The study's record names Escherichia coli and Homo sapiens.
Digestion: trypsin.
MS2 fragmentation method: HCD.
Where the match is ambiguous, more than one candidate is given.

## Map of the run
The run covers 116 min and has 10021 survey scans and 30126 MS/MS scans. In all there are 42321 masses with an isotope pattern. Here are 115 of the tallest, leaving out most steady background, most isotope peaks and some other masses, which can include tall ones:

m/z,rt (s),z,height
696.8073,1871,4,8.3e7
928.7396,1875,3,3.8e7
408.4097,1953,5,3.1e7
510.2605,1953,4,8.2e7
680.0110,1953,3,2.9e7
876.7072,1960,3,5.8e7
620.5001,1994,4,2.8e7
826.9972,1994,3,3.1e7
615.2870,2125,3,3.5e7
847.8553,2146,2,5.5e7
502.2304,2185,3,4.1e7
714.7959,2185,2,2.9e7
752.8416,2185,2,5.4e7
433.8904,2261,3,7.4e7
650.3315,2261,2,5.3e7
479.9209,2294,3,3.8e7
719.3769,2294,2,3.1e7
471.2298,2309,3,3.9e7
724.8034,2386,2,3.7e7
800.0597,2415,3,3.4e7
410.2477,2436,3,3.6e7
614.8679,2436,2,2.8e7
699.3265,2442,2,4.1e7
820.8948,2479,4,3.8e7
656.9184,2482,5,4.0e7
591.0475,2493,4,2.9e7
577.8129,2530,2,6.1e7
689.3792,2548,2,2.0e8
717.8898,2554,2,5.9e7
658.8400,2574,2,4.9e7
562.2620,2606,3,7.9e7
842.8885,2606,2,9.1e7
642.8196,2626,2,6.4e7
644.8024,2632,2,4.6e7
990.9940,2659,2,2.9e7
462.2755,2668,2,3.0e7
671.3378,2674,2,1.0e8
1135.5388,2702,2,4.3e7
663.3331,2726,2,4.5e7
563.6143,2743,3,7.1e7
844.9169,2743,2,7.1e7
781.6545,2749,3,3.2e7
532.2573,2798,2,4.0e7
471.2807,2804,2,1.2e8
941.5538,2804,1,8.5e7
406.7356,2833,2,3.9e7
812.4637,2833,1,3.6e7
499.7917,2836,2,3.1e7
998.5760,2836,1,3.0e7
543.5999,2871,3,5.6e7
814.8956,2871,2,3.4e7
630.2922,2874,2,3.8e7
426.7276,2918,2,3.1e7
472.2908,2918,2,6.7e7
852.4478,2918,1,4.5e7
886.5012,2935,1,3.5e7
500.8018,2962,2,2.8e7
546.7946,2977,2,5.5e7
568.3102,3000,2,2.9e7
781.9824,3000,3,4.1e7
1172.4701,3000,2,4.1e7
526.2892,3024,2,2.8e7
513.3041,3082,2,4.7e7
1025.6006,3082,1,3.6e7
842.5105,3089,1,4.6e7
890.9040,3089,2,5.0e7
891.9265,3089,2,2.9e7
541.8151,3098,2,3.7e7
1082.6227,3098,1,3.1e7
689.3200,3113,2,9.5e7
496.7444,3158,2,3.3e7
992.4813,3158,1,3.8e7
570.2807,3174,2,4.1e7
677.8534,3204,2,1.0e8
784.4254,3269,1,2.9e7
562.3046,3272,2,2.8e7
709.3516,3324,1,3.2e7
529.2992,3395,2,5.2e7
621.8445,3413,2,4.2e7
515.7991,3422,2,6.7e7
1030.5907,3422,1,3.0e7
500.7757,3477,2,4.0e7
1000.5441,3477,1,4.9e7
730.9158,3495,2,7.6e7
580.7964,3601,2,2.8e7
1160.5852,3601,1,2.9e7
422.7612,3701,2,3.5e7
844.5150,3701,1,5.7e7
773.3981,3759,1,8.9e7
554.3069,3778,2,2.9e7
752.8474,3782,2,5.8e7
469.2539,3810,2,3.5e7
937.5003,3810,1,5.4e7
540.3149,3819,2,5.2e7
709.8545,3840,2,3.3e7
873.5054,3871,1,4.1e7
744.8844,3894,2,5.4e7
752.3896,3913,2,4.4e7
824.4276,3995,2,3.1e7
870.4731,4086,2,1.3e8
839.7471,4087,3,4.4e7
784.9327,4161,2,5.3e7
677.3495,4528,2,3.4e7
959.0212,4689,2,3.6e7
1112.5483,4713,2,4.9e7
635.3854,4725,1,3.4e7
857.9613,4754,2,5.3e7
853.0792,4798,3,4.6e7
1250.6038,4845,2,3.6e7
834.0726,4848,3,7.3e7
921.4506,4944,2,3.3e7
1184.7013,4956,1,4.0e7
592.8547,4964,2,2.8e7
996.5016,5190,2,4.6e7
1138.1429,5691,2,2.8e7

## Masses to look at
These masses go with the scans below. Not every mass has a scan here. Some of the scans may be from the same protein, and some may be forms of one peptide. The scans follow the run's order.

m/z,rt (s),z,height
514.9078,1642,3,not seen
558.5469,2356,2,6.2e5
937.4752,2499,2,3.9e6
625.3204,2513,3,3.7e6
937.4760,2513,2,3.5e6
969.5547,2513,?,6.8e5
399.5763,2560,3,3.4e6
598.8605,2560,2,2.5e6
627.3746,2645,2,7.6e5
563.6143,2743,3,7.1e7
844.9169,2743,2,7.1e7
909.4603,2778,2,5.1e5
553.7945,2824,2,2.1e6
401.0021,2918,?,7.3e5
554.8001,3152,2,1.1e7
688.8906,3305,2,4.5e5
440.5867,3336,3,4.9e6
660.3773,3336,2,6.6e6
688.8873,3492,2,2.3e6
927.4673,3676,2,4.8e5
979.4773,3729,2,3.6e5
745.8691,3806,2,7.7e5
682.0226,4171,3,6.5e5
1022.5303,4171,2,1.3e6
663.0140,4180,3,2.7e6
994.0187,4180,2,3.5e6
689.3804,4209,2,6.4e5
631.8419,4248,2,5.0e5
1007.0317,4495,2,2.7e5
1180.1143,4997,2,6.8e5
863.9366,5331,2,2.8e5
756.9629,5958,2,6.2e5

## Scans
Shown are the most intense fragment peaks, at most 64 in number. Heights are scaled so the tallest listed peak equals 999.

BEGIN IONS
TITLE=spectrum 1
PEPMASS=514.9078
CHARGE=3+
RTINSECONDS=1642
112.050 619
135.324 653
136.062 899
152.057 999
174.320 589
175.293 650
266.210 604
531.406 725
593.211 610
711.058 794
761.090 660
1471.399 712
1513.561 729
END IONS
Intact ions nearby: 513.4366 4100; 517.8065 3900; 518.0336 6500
Likeliest peptide: (ac)-MESGDEAAIERHR
Match confidence: 60%
Source protein: Ribonuclease H2 subunit C (RNASEH2C, Q8TDP1, Homo sapiens), if the peptide is right
Assignments: nothing assigned

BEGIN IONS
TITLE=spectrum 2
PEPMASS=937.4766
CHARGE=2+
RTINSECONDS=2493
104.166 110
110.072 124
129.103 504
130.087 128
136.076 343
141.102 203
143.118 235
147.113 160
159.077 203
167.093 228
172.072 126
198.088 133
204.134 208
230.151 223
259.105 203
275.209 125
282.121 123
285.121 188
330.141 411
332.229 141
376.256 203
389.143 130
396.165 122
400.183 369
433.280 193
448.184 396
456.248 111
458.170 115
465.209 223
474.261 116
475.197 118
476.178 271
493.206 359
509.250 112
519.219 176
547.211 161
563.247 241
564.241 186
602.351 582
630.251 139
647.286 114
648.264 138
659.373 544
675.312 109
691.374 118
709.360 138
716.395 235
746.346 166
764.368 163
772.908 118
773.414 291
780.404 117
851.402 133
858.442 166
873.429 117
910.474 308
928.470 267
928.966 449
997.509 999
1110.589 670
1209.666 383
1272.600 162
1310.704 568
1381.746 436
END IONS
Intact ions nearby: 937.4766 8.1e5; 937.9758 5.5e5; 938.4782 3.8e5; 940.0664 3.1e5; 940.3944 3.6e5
Likeliest peptide: ASGNYATVISH(cam)NPETKK
Match confidence: 65%
Other contenders: ASGNYATVISHNPETK(cam)K (prob. 5%)
The peaks do not settle the modification site.
Source protein: Large ribosomal subunit protein uL2 (RPL8, P62917, Homo sapiens), if the peptide is right
Assignments under the best match:
mz,ion
110.072,H immonium
129.103,y1-H2O
130.087,y1-NH3
136.076,Y immonium
147.113,y1
159.077,b2
172.072,internal GN
198.088,b3-H2O
230.151,internal TK
259.105,internal SGN
275.209,y2
282.121,internal SH(cam)
330.141,b4
376.256,y3
396.165,internal SH(cam)N
456.248,internal PETK
465.209,a5
475.197,b5-H2O
476.178,b5-NH3
493.206,b5
509.250,internal ISH(cam)N
547.211,b6-NH3
564.241,b6
602.351,y5
648.264,b7-NH3
691.374,y12^2
716.395,y6
746.346,b8-H2O
772.908,y13^2
858.442,y15^2
910.474,y7
928.470,prec-H2O^2
928.966,prec-NH3^2
997.509,y8
1110.589,y9
1209.666,y10
1272.600,b12
1310.704,y11
1381.746,y12

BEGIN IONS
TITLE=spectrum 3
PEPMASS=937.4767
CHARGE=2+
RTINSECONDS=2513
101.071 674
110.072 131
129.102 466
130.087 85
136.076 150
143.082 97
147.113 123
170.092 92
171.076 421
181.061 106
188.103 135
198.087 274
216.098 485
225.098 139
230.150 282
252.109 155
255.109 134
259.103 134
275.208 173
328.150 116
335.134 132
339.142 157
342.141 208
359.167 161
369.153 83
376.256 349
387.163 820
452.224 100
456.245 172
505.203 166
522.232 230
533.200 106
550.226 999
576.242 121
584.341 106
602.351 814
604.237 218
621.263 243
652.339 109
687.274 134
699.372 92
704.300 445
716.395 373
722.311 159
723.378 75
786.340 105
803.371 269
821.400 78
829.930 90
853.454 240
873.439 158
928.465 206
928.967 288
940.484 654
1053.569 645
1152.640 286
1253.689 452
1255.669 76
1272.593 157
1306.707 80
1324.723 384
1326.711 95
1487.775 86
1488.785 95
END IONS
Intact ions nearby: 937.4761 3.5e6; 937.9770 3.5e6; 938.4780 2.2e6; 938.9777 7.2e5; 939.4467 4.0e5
Likeliest peptide: (cam)-ASGNYATVISHNPETKK
Match confidence: 85%
Source protein: Large ribosomal subunit protein uL2 (RPL8, P62917, Homo sapiens)
Assignments:
mz,ion
101.071,a1
110.072,H immonium
129.102,y1-H2O
130.087,y1-NH3
136.076,Y immonium
147.113,y1
188.103,a2
198.087,b2-H2O
216.098,b2
225.098,internal SH
230.150,internal TK
252.109,internal HN
255.109,b3-H2O
259.103,internal SGN
275.208,y2
328.150,internal PET
335.134,internal GNY
339.142,internal SHN
359.167,a4
369.153,b4-H2O
376.256,y3
387.163,b4
452.224,internal ISHN
456.245,internal PETK
522.232,a5
533.200,b5-NH3
550.226,b5
584.341,y5-H2O
602.351,y5
604.237,b6-NH3
621.263,b6
699.372,y6-NH3
704.300,b7-H2O
716.395,y6
722.311,b7
803.371,b8-H2O
829.930,y15^2
853.454,y7
873.439,y16^2
928.465,prec-H2O^2
928.967,prec-NH3^2
940.484,y8
1053.569,y9
1152.640,y10
1253.689,y11
1272.593,b12
1306.707,y12-H2O
1324.723,y12
1487.775,y13
1488.785,y13 isotope

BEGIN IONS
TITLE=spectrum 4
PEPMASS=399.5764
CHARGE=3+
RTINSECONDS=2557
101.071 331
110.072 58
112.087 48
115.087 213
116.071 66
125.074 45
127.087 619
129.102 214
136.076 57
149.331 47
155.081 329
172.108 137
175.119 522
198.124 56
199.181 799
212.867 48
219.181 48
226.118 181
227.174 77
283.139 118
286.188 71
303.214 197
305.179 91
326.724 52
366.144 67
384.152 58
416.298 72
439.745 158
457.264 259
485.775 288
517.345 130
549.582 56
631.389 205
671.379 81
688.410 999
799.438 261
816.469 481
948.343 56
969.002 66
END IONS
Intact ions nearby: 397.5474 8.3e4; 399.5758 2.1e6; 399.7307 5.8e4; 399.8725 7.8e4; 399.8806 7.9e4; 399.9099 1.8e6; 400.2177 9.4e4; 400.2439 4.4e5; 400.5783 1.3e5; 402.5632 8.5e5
Likeliest peptide: ILGPQGNTIKR
Match confidence: 99%
Source protein: KH domain-containing, RNA-binding, signal transduction-associated protein 1 (KHDRBS1, Q07666, Homo sapiens)
Assignments:
mz,ion
101.071,Q immonium
112.087,R-NH3 immonium
127.087,internal GP-CO
155.081,internal GP
175.119,y1
198.124,internal PQ-CO
199.181,a2
226.118,internal PQ
227.174,b2
283.139,internal GPQ
286.188,y2-NH3
303.214,y2
305.179,y8^3
416.298,y3
457.264,y8^2
485.775,y9^2
517.345,y4
631.389,y5
671.379,y6-NH3
688.410,y6
799.438,y7-NH3
816.469,y7

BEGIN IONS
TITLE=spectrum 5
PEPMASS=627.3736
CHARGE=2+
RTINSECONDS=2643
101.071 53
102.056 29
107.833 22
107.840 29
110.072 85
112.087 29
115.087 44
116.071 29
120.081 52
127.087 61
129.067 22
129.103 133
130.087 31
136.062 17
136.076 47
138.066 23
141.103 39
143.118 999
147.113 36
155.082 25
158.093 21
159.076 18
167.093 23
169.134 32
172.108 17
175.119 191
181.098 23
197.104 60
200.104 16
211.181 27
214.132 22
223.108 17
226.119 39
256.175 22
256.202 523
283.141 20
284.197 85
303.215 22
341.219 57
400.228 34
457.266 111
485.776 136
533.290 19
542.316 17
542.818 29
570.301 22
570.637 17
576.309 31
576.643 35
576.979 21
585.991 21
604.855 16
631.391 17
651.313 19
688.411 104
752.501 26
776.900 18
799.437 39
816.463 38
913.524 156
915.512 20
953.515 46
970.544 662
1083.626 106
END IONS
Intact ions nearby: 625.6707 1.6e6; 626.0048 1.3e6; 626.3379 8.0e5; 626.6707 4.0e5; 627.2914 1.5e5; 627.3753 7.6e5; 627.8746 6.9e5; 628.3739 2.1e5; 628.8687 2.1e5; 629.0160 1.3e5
Relative to scan 4, the neutral mass is about 57.03 Da heavier. Recurring here: scan 4's y1, y2, y5, y6, y7, y8^2 and y9^2. Shifted by that mass: scan 4's b2 to 284.197.
Likeliest peptide: (cam)-ILGPQGNTIKR
Match confidence: 80%
Source protein: KH domain-containing, RNA-binding, signal transduction-associated protein 1 (KHDRBS1, Q07666, Homo sapiens), if the peptide is right
Assignments:
mz,ion
101.071,Q immonium
112.087,R-NH3 immonium
127.087,internal GP-CO
143.118,a1
155.082,internal GP
158.093,y1-NH3
175.119,y1
226.119,internal PQ
256.202,a2
283.141,internal GPQ
284.197,b2
303.215,y2
341.219,b3
400.228,y7-NH3^2
457.266,y8^2
485.776,y9^2
542.316,y10^2
631.391,y5
688.411,y6
799.437,y7-NH3
816.463,y7
913.524,y8
953.515,y9-NH3
970.544,y9
1083.626,y10

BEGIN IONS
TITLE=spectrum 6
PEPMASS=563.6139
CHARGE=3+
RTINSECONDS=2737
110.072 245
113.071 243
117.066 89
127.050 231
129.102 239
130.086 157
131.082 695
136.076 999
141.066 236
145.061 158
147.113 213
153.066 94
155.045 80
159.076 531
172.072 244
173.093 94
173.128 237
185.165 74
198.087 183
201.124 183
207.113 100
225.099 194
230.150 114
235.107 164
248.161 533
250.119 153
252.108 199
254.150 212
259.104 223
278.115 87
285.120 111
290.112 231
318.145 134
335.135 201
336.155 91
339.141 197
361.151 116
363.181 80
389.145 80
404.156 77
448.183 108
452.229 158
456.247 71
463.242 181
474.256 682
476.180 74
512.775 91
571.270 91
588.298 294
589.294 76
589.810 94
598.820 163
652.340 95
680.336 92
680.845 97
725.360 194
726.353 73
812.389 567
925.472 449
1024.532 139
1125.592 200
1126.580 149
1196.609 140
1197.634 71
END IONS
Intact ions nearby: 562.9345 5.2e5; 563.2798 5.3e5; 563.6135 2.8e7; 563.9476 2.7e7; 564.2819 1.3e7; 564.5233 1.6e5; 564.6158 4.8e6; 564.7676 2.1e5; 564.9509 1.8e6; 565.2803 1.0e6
Likeliest peptide: ASGNYATVISHNPETK
Match confidence: 99%
Source protein: Large ribosomal subunit protein uL2 (RPL8, P62917, Homo sapiens)
Assignments:
mz,ion
110.072,H immonium
117.066,internal SG-CO
127.050,internal SG-H2O
129.102,y1-H2O
130.086,y1-NH3
131.082,a2
136.076,Y immonium
141.066,b2-H2O
145.061,internal SG
147.113,y1
159.076,b2
172.072,internal GN
173.093,internal AT
173.128,internal TV-CO
198.087,b3-H2O
201.124,internal TV
207.113,internal YA-CO
225.099,internal SH
230.150,y2-H2O
235.107,internal YA
248.161,y2
250.119,internal NY-CO
252.108,internal HN
259.104,internal SGN
278.115,internal NY
318.145,internal YAT-H2O
335.135,internal GNY
336.155,internal YAT
339.141,internal SHN
363.181,y6^2
456.247,y4-H2O
463.242,y8^2
474.256,y4
476.180,b5-NH3
512.775,y9^2
571.270,y5-NH3
588.298,y5
589.810,y11-H2O^2
598.820,y11^2
725.360,y6
812.389,y7
925.472,y8
1024.532,y9
1125.592,y10
1196.609,y11

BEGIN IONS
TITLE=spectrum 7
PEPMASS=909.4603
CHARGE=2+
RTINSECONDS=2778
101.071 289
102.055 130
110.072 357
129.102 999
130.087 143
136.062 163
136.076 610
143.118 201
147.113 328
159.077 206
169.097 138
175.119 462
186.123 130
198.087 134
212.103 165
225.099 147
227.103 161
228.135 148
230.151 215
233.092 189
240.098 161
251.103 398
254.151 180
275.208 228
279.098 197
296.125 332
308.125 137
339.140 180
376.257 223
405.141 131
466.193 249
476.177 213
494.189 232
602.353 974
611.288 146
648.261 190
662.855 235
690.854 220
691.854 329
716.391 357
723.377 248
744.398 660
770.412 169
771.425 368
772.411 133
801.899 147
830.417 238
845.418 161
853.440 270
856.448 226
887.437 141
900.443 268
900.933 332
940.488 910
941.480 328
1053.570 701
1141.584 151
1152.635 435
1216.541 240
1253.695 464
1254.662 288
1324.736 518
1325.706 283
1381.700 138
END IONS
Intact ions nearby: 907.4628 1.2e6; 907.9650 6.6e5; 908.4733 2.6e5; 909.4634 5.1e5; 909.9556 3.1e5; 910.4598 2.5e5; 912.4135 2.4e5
Against scan 3, the neutral mass is about 56.03 Da lighter. Shared peaks include scan 3's y5, y6, y7, y8, y9, y10, y11 and y12. Shifted by that mass, divided by the ion's charge: scan 3's b5 to 494.189, b12 to 1216.541, y15^2 to 801.899 (y14^2 here).
Likeliest peptide: ASGN(deam)YATVISHNPETKK
Match confidence: 99%
Source protein: Large ribosomal subunit protein uL2 (RPL8, P62917, Homo sapiens)
Assignments:
mz,ion
102.055,E immonium
110.072,H immonium
129.102,y1-H2O
130.087,y1-NH3
136.076,Y immonium
147.113,y1
159.077,b2
198.087,b3-H2O
212.103,internal NP
225.099,internal SH
227.103,internal PE
230.151,internal TK
251.103,internal N(deam)Y-CO
275.208,y2
279.098,internal N(deam)Y
339.140,internal SHN
376.257,y3
466.193,a5
476.177,b5-H2O
494.189,b5
602.353,y5
648.261,b7-H2O
662.855,y12^2
716.391,y6
744.398,y13^2
801.899,y14^2
830.417,y15^2
853.440,y7
900.443,prec-H2O^2
900.933,prec-NH3^2
940.488,y8
1053.570,y9
1152.635,y10
1216.541,b12
1253.695,y11
1324.736,y12

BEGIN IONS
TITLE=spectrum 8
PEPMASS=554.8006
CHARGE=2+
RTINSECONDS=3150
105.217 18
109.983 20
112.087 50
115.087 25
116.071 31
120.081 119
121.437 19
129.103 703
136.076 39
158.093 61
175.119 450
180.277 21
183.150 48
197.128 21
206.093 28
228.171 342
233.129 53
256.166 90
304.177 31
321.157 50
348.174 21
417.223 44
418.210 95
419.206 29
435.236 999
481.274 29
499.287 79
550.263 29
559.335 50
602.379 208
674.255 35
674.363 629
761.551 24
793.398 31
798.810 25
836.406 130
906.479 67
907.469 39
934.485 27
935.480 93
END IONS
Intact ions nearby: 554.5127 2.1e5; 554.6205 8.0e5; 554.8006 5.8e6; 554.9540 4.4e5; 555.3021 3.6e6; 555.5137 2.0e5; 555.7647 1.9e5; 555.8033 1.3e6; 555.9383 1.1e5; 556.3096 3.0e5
Likeliest peptide: (cam)-VVFRDPYR
Match confidence: 70%
Source protein: Large ribosomal subunit protein uL2 (RPL8, P62917, Homo sapiens), if the peptide is right
Assignments:
mz,ion
112.087,R-NH3 immonium
120.081,F immonium
129.103,a1
136.076,Y immonium
158.093,y1-NH3
175.119,y1
228.171,a2
256.166,b2
304.177,internal FR
321.157,y2-NH3
417.223,y3-H2O
418.210,y3-NH3
419.206,internal FRD
435.236,y3
550.263,y4
559.335,b4
674.363,b5
836.406,y6-NH3
906.479,a7
934.485,b7
935.480,y7-NH3

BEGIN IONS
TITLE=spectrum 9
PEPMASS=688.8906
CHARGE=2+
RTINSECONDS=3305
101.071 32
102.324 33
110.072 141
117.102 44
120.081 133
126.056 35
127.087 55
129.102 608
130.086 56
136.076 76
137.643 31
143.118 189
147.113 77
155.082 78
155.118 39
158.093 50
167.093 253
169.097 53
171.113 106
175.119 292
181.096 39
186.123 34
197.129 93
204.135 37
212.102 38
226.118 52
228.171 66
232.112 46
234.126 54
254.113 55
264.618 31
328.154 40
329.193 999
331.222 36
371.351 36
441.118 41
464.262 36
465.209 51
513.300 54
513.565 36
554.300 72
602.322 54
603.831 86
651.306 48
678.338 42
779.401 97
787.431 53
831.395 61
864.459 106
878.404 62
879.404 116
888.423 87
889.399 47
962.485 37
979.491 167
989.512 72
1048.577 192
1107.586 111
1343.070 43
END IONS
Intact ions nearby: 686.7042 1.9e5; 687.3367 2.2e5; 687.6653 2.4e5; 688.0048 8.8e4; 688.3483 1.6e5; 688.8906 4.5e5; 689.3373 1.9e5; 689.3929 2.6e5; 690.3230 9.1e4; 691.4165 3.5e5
Likeliest peptide: GIVKDIIH(cam)DPGR
Match confidence: 60%
Other contenders: GIVKDIIHD(cam)PGR (prob. 10%)
The peaks do not settle the modification site.
Source protein: Large ribosomal subunit protein uL2 (RPL8, P62917, Homo sapiens), if the peptide is right
Assignments under the best match:
mz,ion
110.072,H immonium
127.087,internal PG-CO
143.118,a2
155.082,internal PG
158.093,y1-NH3
171.113,b2
175.119,y1
228.171,internal VK
329.193,y3
513.300,b5
554.300,y9^2
603.831,y10^2
864.459,y7
979.491,y8
1048.577,b9
1107.586,y9

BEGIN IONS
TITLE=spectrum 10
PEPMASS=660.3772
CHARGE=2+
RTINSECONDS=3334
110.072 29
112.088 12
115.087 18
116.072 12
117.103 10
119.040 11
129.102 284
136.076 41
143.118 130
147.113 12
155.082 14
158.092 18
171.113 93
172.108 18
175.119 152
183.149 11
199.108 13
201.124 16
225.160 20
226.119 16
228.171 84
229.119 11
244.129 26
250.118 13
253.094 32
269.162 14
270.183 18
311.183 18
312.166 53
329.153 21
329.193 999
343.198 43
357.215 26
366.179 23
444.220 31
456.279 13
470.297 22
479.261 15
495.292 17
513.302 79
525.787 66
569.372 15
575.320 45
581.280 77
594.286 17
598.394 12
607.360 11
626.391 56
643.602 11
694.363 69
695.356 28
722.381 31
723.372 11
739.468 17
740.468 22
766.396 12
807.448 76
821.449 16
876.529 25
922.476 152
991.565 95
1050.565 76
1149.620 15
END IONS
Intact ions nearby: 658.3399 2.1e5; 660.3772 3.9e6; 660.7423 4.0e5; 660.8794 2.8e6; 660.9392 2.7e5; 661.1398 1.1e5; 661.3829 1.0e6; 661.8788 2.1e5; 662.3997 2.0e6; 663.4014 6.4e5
Likeliest peptide: GIVKDIIHDPGR
Match confidence: 99%
Source protein: Large ribosomal subunit protein uL2 (RPL8, P62917, Homo sapiens)
Assignments:
mz,ion
110.072,H immonium
112.088,R-NH3 immonium
143.118,a2
155.082,internal PG
158.092,y1-NH3
171.113,b2
175.119,y1
201.124,internal DI-CO
228.171,internal VK
229.119,internal DI
244.129,internal KD
253.094,internal HD
270.183,b3
311.183,y3-H2O
312.166,y3-NH3
329.193,y3
343.198,internal VKD
357.215,internal KDI
366.179,internal IHD
444.220,y4
456.279,internal IVKD
470.297,internal KDII
479.261,internal DIIH
495.292,b5-H2O
513.302,b5
525.787,y9^2
575.320,y10^2
581.280,y5
598.394,a6
626.391,b6
694.363,y6
739.468,b7
807.448,y7
876.529,b8
922.476,y8
991.565,b9
1050.565,y9
1149.620,y10

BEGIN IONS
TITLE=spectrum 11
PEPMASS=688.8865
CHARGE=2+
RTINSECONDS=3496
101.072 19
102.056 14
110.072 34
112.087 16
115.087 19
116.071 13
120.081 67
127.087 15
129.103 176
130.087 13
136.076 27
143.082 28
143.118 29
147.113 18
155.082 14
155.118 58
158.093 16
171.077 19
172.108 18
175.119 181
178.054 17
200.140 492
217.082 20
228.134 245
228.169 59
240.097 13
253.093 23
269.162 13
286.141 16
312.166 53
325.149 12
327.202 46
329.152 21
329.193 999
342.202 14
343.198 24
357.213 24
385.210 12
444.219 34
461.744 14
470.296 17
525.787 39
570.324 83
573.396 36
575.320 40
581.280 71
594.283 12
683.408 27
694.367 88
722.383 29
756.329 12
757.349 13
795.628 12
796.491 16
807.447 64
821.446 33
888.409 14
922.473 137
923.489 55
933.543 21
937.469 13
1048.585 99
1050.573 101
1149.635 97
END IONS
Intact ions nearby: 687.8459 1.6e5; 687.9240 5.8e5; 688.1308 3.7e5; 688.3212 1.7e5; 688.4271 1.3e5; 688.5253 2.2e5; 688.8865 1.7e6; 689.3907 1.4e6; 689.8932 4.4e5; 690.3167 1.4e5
Relative to scan 10, this peptide measures about 57.02 Da heavier. Recurring here: that scan's y5, y6, y7, y8, y9, y9^2, y10 and y10^2. Moved by the same mass: that scan's b2 to 228.134, b3 to 327.202, b5 to 570.324, b6 to 683.408, b7 to 796.491.
Likeliest peptide: (cam)-GIVKDIIHDPGR
Match confidence: 70%
Source protein: Large ribosomal subunit protein uL2 (RPL8, P62917, Homo sapiens), if the peptide is right
Assignments:
mz,ion
110.072,H immonium
112.087,R-NH3 immonium
127.087,internal PG-CO
155.082,internal PG
158.093,y1-NH3
175.119,y1
200.140,a2
228.134,b2
228.169,internal VK
253.093,internal HD
312.166,y3-NH3
327.202,b3
329.193,y3
342.202,internal DII
343.198,internal VKD
357.213,internal KDI
444.219,y4
461.744,y8^2
470.296,internal KDII
525.787,y9^2
570.324,b5
575.320,y10^2
581.280,y5
683.408,b6
694.367,y6
796.491,b7
807.447,y7
922.473,y8
933.543,b8
1048.585,b9
1050.573,y9
1149.635,y10

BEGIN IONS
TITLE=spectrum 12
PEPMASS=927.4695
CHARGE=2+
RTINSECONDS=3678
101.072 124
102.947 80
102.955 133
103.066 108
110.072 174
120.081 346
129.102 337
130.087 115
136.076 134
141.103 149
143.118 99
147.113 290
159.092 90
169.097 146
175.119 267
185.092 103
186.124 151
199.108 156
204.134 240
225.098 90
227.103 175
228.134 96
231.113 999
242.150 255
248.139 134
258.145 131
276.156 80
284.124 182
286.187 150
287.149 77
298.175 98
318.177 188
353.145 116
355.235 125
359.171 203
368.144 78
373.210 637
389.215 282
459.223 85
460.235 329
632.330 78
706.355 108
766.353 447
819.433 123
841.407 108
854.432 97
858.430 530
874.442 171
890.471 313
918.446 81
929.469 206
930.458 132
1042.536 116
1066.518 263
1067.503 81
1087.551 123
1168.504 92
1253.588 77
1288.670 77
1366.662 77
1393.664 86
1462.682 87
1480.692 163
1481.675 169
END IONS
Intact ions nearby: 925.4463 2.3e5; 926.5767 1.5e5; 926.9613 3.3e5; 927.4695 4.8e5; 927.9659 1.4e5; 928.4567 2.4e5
Likeliest peptide: FRSPYDGNETLLSPEK isolated at M+1
Match confidence: 90%
Source protein: Queuine tRNA-ribosyltransferase catalytic subunit 1 (QTRT1, Q9BXR0, Homo sapiens)
Assignments:
mz,ion
120.081,F immonium
129.102,y1-H2O
130.087,y1-NH3
136.076,Y immonium
147.113,y1
258.145,y2-H2O
276.156,y2
287.149,b2-NH3
298.175,internal LSP
373.210,y3
460.235,y4
766.353,b6
918.446,prec-NH3^2
1087.551,y10
1393.664,b12
1462.682,y13
1480.692,b13

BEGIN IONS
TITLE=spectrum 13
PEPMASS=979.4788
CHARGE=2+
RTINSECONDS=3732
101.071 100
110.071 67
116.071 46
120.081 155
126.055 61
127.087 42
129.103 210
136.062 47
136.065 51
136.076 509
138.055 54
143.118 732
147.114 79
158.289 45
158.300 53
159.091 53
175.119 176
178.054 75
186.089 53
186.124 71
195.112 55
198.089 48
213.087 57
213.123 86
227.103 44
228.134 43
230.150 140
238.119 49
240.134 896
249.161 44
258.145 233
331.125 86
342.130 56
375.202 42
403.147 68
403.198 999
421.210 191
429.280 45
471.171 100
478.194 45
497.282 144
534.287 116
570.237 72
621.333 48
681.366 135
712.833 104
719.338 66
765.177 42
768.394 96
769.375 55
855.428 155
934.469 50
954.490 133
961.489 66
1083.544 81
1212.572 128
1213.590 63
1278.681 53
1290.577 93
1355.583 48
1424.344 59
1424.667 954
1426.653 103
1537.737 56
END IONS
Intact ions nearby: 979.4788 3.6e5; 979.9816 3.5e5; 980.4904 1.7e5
Likeliest peptide: (cam)-ISYIPDEEVSSPSPPQR
Match confidence: 70%
Source protein: Insulin-like growth factor 2 mRNA-binding protein 2 (IGF2BP2, Q9Y6M1, Homo sapiens), if the peptide is right
Assignments:
mz,ion
101.071,Q immonium
136.076,Y immonium
143.118,a1
175.119,y1
195.112,internal PP
213.087,internal PD
230.150,a2
240.134,b2-H2O
258.145,b2
342.130,internal PDE
403.198,b3-H2O
421.210,b3
471.171,internal PDEE
497.282,y4
534.287,b4
570.237,internal PDEEV
681.366,y6
712.833,y13^2
768.394,y7
769.375,y14^2
855.428,y8
954.490,y9
1083.544,y10
1212.572,y11
1424.667,y13
1537.737,y14

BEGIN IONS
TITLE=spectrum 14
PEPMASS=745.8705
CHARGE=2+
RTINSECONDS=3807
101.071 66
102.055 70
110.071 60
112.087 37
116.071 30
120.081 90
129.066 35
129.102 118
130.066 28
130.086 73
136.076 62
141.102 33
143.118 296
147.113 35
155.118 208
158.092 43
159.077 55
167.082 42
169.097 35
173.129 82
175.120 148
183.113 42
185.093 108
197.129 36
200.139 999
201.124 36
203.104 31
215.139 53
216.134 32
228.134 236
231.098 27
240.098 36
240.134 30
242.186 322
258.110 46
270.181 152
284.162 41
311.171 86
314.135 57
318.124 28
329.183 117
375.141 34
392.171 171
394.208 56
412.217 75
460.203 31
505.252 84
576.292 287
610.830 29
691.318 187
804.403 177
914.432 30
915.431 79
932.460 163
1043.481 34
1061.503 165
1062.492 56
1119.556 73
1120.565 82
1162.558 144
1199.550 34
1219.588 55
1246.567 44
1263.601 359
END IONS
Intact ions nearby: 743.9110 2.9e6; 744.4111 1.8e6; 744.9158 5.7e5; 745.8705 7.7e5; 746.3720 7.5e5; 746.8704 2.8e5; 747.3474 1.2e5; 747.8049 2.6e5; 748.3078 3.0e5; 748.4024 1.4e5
Likeliest peptide: (cam)-GITTEQLDALGC(cam)R
Match confidence: 65%
Source protein: Queuine tRNA-ribosyltransferase catalytic subunit 1 (QTRT1, Q9BXR0, Homo sapiens), if the peptide is right
Assignments:
mz,ion
101.071,Q immonium
102.055,E immonium
112.087,R-NH3 immonium
158.092,y1-NH3
175.120,y1
185.093,internal TT-H2O
197.129,internal IT-H2O
200.139,a2
203.104,internal TT
215.139,internal IT
228.134,b2
231.098,internal TE
240.098,internal EQ-H2O
258.110,internal EQ
311.171,b3-H2O
318.124,y2-NH3
329.183,b3
375.141,y3-NH3
392.171,y3
412.217,b4-H2O
460.203,internal TTEQ
505.252,y4
576.292,y5
691.318,y6
804.403,y7
932.460,y8
1061.503,y9
1162.558,y10
1246.567,y11-NH3
1263.601,y11

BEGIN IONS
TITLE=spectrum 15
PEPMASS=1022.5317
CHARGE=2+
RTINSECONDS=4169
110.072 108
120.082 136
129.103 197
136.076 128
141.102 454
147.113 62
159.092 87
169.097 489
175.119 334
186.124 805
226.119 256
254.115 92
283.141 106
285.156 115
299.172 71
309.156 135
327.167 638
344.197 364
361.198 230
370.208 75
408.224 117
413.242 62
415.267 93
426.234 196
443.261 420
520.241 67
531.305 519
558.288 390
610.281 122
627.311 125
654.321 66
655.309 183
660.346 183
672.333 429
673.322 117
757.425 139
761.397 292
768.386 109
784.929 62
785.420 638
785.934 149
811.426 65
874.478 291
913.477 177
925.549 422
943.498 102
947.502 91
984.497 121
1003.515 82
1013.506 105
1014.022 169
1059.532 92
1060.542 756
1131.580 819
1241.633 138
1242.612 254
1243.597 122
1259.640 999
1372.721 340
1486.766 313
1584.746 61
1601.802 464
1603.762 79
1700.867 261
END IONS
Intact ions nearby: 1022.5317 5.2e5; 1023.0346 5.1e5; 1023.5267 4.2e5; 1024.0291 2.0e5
Likeliest peptide: (cam)-TGKVDNIQAGELTEGIWR
Match confidence: 75%
Source protein: FACT complex subunit SSRP1 (SSRP1, Q08945, Homo sapiens), if the peptide is right
Assignments:
mz,ion
159.092,W immonium
175.119,y1
186.124,internal GK
327.167,b3-NH3
344.197,b3
361.198,y2
370.208,internal IQAG
415.267,a4
426.234,b4-NH3
443.261,b4
531.305,y4
558.288,b5
654.321,b6-H2O
655.309,b6-NH3
660.346,y5
672.333,b6
757.425,a7
761.397,y6
768.386,b7-NH3
785.420,b7
874.478,y7
913.477,b8
943.498,y17^2
1003.515,y8
1014.022,prec-NH3^2
1060.542,y9
1131.580,y10
1241.633,y11-H2O
1242.612,y11-NH3
1259.640,y11
1372.721,y12
1486.766,y13
1601.802,y14
1700.867,y15

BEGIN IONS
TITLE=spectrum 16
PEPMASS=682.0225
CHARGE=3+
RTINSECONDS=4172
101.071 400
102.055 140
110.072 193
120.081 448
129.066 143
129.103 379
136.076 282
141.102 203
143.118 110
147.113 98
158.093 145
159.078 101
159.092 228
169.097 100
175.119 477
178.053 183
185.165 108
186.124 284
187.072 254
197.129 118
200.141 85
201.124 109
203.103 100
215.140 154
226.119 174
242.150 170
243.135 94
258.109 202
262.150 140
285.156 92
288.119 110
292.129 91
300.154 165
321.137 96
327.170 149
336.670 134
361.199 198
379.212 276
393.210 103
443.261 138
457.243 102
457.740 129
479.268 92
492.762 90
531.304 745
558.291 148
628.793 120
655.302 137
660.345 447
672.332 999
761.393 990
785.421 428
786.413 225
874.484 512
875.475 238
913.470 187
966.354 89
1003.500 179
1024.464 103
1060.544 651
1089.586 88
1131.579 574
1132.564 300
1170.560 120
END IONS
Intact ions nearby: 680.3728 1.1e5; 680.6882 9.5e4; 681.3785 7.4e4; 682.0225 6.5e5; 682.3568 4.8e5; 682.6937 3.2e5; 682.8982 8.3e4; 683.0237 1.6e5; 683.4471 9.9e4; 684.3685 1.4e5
Likeliest peptide: (cam)-TGKVDNIQAGELTEGIWR
Match confidence: 40%
Other contenders: TGK(cam)VDNIQAGELTEGIWR (prob. 35%)
The peaks do not settle the modification site.
Source protein: FACT complex subunit SSRP1 (SSRP1, Q08945, Homo sapiens), if the peptide is right
Assignments under the best match:
mz,ion
101.071,Q immonium
102.055,E immonium
129.066,internal AG
158.093,y1-NH3
159.078,b1
159.092,W immonium
175.119,y1
186.124,internal GK
187.072,internal GE
197.129,internal LT-H2O
215.140,internal LT
242.150,internal IQ
243.135,internal EL
258.109,internal AGE
288.119,internal TEG
300.154,internal GEL
327.170,b3-NH3
336.670,b6^2
361.199,y2
393.210,b7^2
443.261,b4
457.243,b8^2
492.762,b9^2
531.304,y4
558.291,b5
655.302,b6-NH3
660.345,y5
672.332,b6
761.393,y6
785.421,b7
874.484,y7
913.470,b8
1060.544,y9
1131.579,y10
1170.560,b11

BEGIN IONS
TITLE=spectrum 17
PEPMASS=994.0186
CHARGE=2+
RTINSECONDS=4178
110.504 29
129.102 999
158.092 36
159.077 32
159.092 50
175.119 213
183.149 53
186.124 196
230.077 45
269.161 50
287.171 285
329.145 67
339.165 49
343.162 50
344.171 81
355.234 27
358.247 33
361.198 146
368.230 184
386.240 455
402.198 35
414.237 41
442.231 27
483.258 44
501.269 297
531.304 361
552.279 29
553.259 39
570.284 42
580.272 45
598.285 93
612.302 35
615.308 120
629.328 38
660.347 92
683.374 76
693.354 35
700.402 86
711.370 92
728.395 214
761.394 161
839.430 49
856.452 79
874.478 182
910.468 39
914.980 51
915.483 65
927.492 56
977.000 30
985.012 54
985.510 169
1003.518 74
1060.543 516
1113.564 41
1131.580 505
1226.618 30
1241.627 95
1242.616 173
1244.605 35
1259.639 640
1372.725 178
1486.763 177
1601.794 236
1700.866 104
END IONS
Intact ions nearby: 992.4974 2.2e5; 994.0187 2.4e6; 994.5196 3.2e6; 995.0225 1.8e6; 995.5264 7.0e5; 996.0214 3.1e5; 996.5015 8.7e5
Likeliest peptide: TGKVDNIQAGELTEGIWR
Match confidence: 99%
Source protein: FACT complex subunit SSRP1 (SSRP1, Q08945, Homo sapiens)
Assignments:
mz,ion
158.092,y1-NH3
159.077,b2
159.092,W immonium
175.119,y1
186.124,internal GK
230.077,internal DN
269.161,b3-H2O
287.171,b3
329.145,internal VDN
343.162,internal DNI
344.171,y2-NH3
358.247,a4
361.198,y2
368.230,b4-H2O
386.240,b4
442.231,internal VDNI
483.258,b5-H2O
501.269,b5
531.304,y4
598.285,b6-NH3
615.308,b6
660.347,y5
700.402,a7
711.370,b7-NH3
728.395,b7
761.394,y6
839.430,b8-NH3
856.452,b8
874.478,y7
910.468,b9-NH3
914.980,y16^2
915.483,y16^2 isotope
927.492,b9
985.012,prec-H2O^2
985.510,prec-NH3^2
1003.518,y8
1060.543,y9
1113.564,b11
1131.580,y10
1241.627,y11-H2O
1242.616,y11-NH3
1259.639,y11
1372.725,y12
1486.763,y13
1601.794,y14
1700.866,y15

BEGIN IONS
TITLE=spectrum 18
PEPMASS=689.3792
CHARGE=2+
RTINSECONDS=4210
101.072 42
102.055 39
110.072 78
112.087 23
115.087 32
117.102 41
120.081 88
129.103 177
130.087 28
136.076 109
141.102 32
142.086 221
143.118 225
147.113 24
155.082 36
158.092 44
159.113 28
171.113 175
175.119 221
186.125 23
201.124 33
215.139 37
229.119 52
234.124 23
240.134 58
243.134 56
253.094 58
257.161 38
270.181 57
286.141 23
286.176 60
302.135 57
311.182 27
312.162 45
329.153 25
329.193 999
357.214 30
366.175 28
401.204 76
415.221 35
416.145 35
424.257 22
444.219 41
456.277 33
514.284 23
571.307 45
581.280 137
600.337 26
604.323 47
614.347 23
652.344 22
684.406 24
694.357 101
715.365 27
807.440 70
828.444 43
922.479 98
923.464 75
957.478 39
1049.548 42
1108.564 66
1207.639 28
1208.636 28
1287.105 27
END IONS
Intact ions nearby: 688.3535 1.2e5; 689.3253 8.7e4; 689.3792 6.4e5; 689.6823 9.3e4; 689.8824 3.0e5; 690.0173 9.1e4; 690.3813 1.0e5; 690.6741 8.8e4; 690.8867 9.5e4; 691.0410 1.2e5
Against scan 10, the neutral mass is about 58.00 Da heavier. The peaks in common include scan 10's b3, y1, y3, y4, y5, y6, y7 and y8. Moved by the same mass: scan 10's b5 to 571.307, b6 to 684.406, b9 to 1049.548, y9 to 1108.564, y10 to 1207.639.
Likeliest peptide: GIVK(cm)DIIHDPGR
Match confidence: 75%
Source protein: Large ribosomal subunit protein uL2 (RPL8, P62917, Homo sapiens), if the peptide is right
Assignments:
mz,ion
110.072,H immonium
112.087,R-NH3 immonium
143.118,a2
155.082,internal PG
158.092,y1-NH3
171.113,b2
175.119,y1
201.124,internal DI-CO
229.119,internal DI
253.094,internal HD
270.181,b3
286.176,internal VK(cm)
302.135,internal K(cm)D
311.182,y3-H2O
312.162,y3-NH3
329.193,y3
366.175,internal IHD
401.204,internal VK(cm)D
415.221,internal K(cm)DI
444.219,y4
456.277,b4
514.284,internal IVK(cm)D
571.307,b5
581.280,y5
604.323,y10^2
652.344,y11-NH3^2
684.406,b6
694.357,y6
807.440,y7
922.479,y8
1049.548,b9
1108.564,y9
1207.639,y10
1208.636,y10 isotope

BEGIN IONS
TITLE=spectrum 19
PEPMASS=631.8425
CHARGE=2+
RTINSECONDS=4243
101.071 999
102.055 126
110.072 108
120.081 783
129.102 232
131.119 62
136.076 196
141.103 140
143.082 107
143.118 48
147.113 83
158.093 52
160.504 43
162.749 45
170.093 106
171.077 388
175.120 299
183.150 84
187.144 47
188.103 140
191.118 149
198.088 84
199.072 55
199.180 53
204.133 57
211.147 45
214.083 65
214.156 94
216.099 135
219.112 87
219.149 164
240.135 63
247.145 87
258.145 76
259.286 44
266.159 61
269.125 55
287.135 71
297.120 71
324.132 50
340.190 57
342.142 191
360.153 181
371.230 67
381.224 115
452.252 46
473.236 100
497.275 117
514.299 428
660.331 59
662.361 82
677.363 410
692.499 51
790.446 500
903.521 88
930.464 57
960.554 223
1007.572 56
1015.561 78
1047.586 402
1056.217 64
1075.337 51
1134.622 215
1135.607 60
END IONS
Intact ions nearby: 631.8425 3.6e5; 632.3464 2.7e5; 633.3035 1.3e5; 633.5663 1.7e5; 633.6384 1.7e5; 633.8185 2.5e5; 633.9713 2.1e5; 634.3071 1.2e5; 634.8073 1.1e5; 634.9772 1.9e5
Likeliest peptide: (cam)-ASSGLLYPLER
Match confidence: 85%
Source protein: FACT complex subunit SSRP1 (SSRP1, Q08945, Homo sapiens)
Assignments:
mz,ion
101.071,a1
102.055,E immonium
136.076,Y immonium
158.093,y1-NH3
175.120,y1
183.150,internal PL-CO
188.103,a2
198.088,b2-H2O
211.147,internal PL
216.099,b2
240.135,internal SGL-H2O
258.145,internal SGL
287.135,y2-NH3
340.190,internal PLE
342.142,b4-H2O
360.153,b4
371.230,internal SGLL
473.236,b5
497.275,y4-NH3
514.299,y4
660.331,y5-NH3
677.363,y5
790.446,y6
903.521,y7
960.554,y8
1047.586,y9
1134.622,y10

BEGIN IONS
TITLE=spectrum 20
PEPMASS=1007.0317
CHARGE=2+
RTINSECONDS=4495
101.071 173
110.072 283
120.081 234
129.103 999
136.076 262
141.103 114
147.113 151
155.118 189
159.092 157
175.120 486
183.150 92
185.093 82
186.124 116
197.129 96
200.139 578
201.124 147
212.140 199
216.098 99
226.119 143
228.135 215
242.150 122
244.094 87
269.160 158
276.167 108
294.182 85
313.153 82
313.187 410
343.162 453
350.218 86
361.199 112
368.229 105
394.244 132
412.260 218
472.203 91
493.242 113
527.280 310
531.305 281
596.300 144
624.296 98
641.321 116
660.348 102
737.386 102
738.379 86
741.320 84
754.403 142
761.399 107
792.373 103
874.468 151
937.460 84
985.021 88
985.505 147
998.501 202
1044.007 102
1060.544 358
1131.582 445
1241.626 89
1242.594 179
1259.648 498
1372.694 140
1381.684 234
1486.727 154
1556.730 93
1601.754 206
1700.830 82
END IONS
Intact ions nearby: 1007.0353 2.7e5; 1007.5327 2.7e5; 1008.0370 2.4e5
Against scan 17, the neutral mass is about 26.03 Da heavier. The peaks in common include that scan's y2, y4, y5, y6, y7, y9, y10 and y11. Moved by the same mass: scan 17's b4 to 412.260, b6 to 641.321, b7 to 754.403.
Likeliest peptide: (+26)-TGKVDNIQAGELTEGIWR
Match confidence: 90%
Source protein: FACT complex subunit SSRP1 (SSRP1, Q08945, Homo sapiens)
Assignments:
mz,ion
101.071,Q immonium
159.092,W immonium
175.120,y1
185.093,b2
186.124,internal GK
200.139,internal NI-CO
228.135,internal NI
242.150,internal IQ
313.187,b3
343.162,internal DNI
361.199,y2
394.244,b4-H2O
412.260,b4
527.280,b5
531.305,y4
624.296,b6-NH3
641.321,b6
660.348,y5
737.386,b7-NH3
754.403,b7
761.399,y6
874.468,y7
985.505,y8-H2O
998.501,prec-NH3^2
1060.544,y9
1131.582,y10
1241.626,y11-H2O
1242.594,y11-NH3
1259.648,y11

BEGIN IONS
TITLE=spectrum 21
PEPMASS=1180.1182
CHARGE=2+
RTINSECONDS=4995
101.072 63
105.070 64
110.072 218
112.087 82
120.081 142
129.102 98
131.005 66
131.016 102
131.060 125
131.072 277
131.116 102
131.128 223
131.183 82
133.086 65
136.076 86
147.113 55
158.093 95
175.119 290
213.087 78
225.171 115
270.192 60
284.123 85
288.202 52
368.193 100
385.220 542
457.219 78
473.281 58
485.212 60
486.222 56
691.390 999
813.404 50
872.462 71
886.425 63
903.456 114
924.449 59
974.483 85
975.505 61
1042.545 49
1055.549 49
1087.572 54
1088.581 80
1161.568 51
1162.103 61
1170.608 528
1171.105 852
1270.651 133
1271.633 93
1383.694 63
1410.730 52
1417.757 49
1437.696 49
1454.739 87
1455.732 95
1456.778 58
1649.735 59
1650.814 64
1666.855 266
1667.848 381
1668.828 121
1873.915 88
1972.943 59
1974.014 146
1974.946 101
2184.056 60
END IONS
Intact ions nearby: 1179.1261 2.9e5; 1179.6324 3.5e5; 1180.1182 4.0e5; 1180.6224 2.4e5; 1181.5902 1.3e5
Likeliest peptide: RIDLSNNQISELAPDAFQGLR isolated at M+2
Match confidence: 75%
Other contenders: RIDLSNN(deam)QISELAPDAFQGLR isolated at M+1 (prob. 5%); RIDLSN(deam)NQISELAPDAFQGLR isolated at M+1 (prob. 5%)
Either deamidation, or the instrument picked a heavier isotope.
Source protein: Slit homolog 2 protein (SLIT2, O94813, Homo sapiens)
Assignments under the best match:
mz,ion
101.072,Q immonium
112.087,R-NH3 immonium
120.081,F immonium
158.093,y1-NH3
175.119,y1
213.087,internal PD
270.192,b2
284.123,internal APD
288.202,y2
368.193,b3-NH3
385.220,b3
473.281,y4
691.390,y6
886.425,y8-NH3
903.456,y8
924.449,b8-NH3
1087.572,y10
1088.581,y10 isotope
1170.608,prec-NH3^2
1171.105,prec-NH3^2 isotope
1270.651,b11
1454.739,b13
1455.732,b13 isotope
1666.855,b15
1667.848,b15 isotope
2184.056,y20-NH3

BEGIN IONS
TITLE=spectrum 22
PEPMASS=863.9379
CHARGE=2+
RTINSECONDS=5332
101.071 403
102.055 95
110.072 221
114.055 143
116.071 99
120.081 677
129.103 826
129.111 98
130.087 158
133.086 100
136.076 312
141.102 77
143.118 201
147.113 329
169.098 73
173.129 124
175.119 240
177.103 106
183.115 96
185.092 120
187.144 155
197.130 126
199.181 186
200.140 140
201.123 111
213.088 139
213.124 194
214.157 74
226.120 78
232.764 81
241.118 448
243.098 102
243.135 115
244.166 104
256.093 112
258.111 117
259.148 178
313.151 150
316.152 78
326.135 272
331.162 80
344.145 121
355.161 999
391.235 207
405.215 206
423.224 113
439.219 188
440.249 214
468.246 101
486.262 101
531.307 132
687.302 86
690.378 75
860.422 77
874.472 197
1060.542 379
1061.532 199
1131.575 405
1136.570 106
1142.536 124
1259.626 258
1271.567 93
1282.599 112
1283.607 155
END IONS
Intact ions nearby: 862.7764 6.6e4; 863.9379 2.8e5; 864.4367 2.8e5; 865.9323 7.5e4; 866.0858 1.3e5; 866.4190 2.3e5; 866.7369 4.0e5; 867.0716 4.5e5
Relative to scan 20, this peptide measures about 286.19 Da lighter. The peaks in common include that scan's y1, y4, y7, y9 and y10.
Likeliest peptide: (+26)-VDNIQAGELTEGIWR
Match confidence: 85%
Source protein: FACT complex subunit SSRP1 (SSRP1, Q08945, Homo sapiens)
Assignments:
mz,ion
101.071,Q immonium
102.055,E immonium
175.119,y1
213.124,a2
241.118,b2
258.111,internal AGE
355.161,b3
440.249,a4
468.246,b4
531.307,y4
874.472,y7
1060.542,y9
1131.575,y10

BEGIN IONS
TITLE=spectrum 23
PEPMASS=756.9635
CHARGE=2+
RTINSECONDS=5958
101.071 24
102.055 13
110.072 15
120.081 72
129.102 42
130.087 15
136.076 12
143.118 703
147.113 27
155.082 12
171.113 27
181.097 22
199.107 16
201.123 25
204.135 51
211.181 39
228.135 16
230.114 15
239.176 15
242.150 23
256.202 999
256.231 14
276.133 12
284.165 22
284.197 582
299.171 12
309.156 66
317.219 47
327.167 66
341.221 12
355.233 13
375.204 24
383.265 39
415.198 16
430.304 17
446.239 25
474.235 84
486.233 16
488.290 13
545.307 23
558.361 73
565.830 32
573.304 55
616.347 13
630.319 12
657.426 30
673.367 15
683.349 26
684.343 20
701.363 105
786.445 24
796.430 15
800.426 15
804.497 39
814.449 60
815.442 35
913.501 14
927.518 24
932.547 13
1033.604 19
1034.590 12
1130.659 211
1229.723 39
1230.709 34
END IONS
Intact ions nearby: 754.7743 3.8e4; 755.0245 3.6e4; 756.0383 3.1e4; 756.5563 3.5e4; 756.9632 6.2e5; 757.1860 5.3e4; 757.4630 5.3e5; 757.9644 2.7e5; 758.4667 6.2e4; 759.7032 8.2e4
Likeliest peptide: (cam)-LLVPTQFVGAIIGK
Match confidence: 55%
Other contenders: (cam)-ILVPTQFVGAIIGK (prob. 35%)
Mass alone cannot separate the I and L versions.
Source protein: Insulin-like growth factor 2 mRNA-binding protein 2 (IGF2BP2, Q9Y6M1, Homo sapiens) (or a close relative)
Assignments under the best match:
mz,ion
101.071,Q immonium
120.081,F immonium
129.102,y1-H2O
130.087,y1-NH3
143.118,a1
147.113,y1
171.113,b1
181.097,internal PT-H2O
199.107,internal PT
204.135,y2
228.135,internal VGA
230.114,internal TQ
242.150,internal GAI
256.202,a2
276.133,internal QF
284.197,b2
309.156,internal PTQ-H2O
317.219,y3
327.167,internal PTQ
341.221,internal VGAI
355.233,internal GAII
375.204,internal QFV
383.265,b3
430.304,y4
474.235,internal PTQF
558.361,y6
565.830,y11^2
573.304,internal PTQFV
657.426,y7
804.497,y8
932.547,y9
1033.604,y10
1130.659,y11
1229.723,y12

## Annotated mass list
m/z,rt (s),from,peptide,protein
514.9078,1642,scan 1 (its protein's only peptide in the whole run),(ac)-MESGDEAAIERHR (uncertain),"RNASEH2C, if the peptide is right (rests on one peptide)"
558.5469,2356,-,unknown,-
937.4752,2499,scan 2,ASGNYATVISH(cam)NPETKK (uncertain),"RPL8, if the peptide is right"
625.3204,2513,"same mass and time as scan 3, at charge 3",(cam)-ASGNYATVISHNPETKK,RPL8
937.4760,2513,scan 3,(cam)-ASGNYATVISHNPETKK,RPL8
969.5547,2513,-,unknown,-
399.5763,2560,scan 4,ILGPQGNTIKR,KHDRBS1
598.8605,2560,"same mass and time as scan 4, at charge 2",ILGPQGNTIKR,KHDRBS1
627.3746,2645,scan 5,(cam)-ILGPQGNTIKR (uncertain),"KHDRBS1, if the peptide is right"
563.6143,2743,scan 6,ASGNYATVISHNPETK,RPL8
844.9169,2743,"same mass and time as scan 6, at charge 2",ASGNYATVISHNPETK,RPL8
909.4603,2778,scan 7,ASGN(deam)YATVISHNPETKK,RPL8
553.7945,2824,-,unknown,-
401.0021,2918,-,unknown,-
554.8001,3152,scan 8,(cam)-VVFRDPYR (uncertain),"RPL8, if the peptide is right"
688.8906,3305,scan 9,GIVKDIIH(cam)DPGR (uncertain),"RPL8, if the peptide is right"
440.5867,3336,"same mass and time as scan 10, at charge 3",GIVKDIIHDPGR,RPL8
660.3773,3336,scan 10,GIVKDIIHDPGR,RPL8
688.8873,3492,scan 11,(cam)-GIVKDIIHDPGR (uncertain),"RPL8, if the peptide is right"
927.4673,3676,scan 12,FRSPYDGNETLLSPEK isolated at M+1,QTRT1
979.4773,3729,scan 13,(cam)-ISYIPDEEVSSPSPPQR (uncertain),"IGF2BP2, if the peptide is right"
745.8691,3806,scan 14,(cam)-GITTEQLDALGC(cam)R (uncertain),"QTRT1, if the peptide is right"
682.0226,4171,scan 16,(cam)-TGKVDNIQAGELTEGIWR (only a guess),"SSRP1, if the peptide is right"
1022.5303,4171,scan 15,(cam)-TGKVDNIQAGELTEGIWR (uncertain),"SSRP1, if the peptide is right"
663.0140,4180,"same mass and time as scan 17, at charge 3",TGKVDNIQAGELTEGIWR,SSRP1
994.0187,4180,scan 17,TGKVDNIQAGELTEGIWR,SSRP1
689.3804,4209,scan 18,GIVK(cm)DIIHDPGR (uncertain),"RPL8, if the peptide is right"
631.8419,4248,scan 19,(cam)-ASSGLLYPLER,SSRP1
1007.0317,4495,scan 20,(+26)-TGKVDNIQAGELTEGIWR,SSRP1
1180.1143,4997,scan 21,RIDLSNNQISELAPDAFQGLR isolated at M+2 (uncertain),SLIT2
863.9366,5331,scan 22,(+26)-VDNIQAGELTEGIWR,SSRP1
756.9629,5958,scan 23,(cam)-LLVPTQFVGAIIGK (I or L uncertain),IGF2BP2 (or a close relative)

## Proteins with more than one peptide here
- Scans 3, 6, 7 and 10: 3 peptides of Large ribosomal subunit protein uL2 (RPL8, P62917, Homo sapiens). These scans cover residues 43-54 and 129-145 of its 257 residues. Scans 2, 8, 9, 11 and 18 may belong here too.
- Scans 17, 19, 20 and 22: 3 peptides of FACT complex subunit SSRP1 (SSRP1, Q08945, Homo sapiens). These scans cover residues 37-54 and 347-357 of its 709 residues. Scans 15 and 16 may belong here too.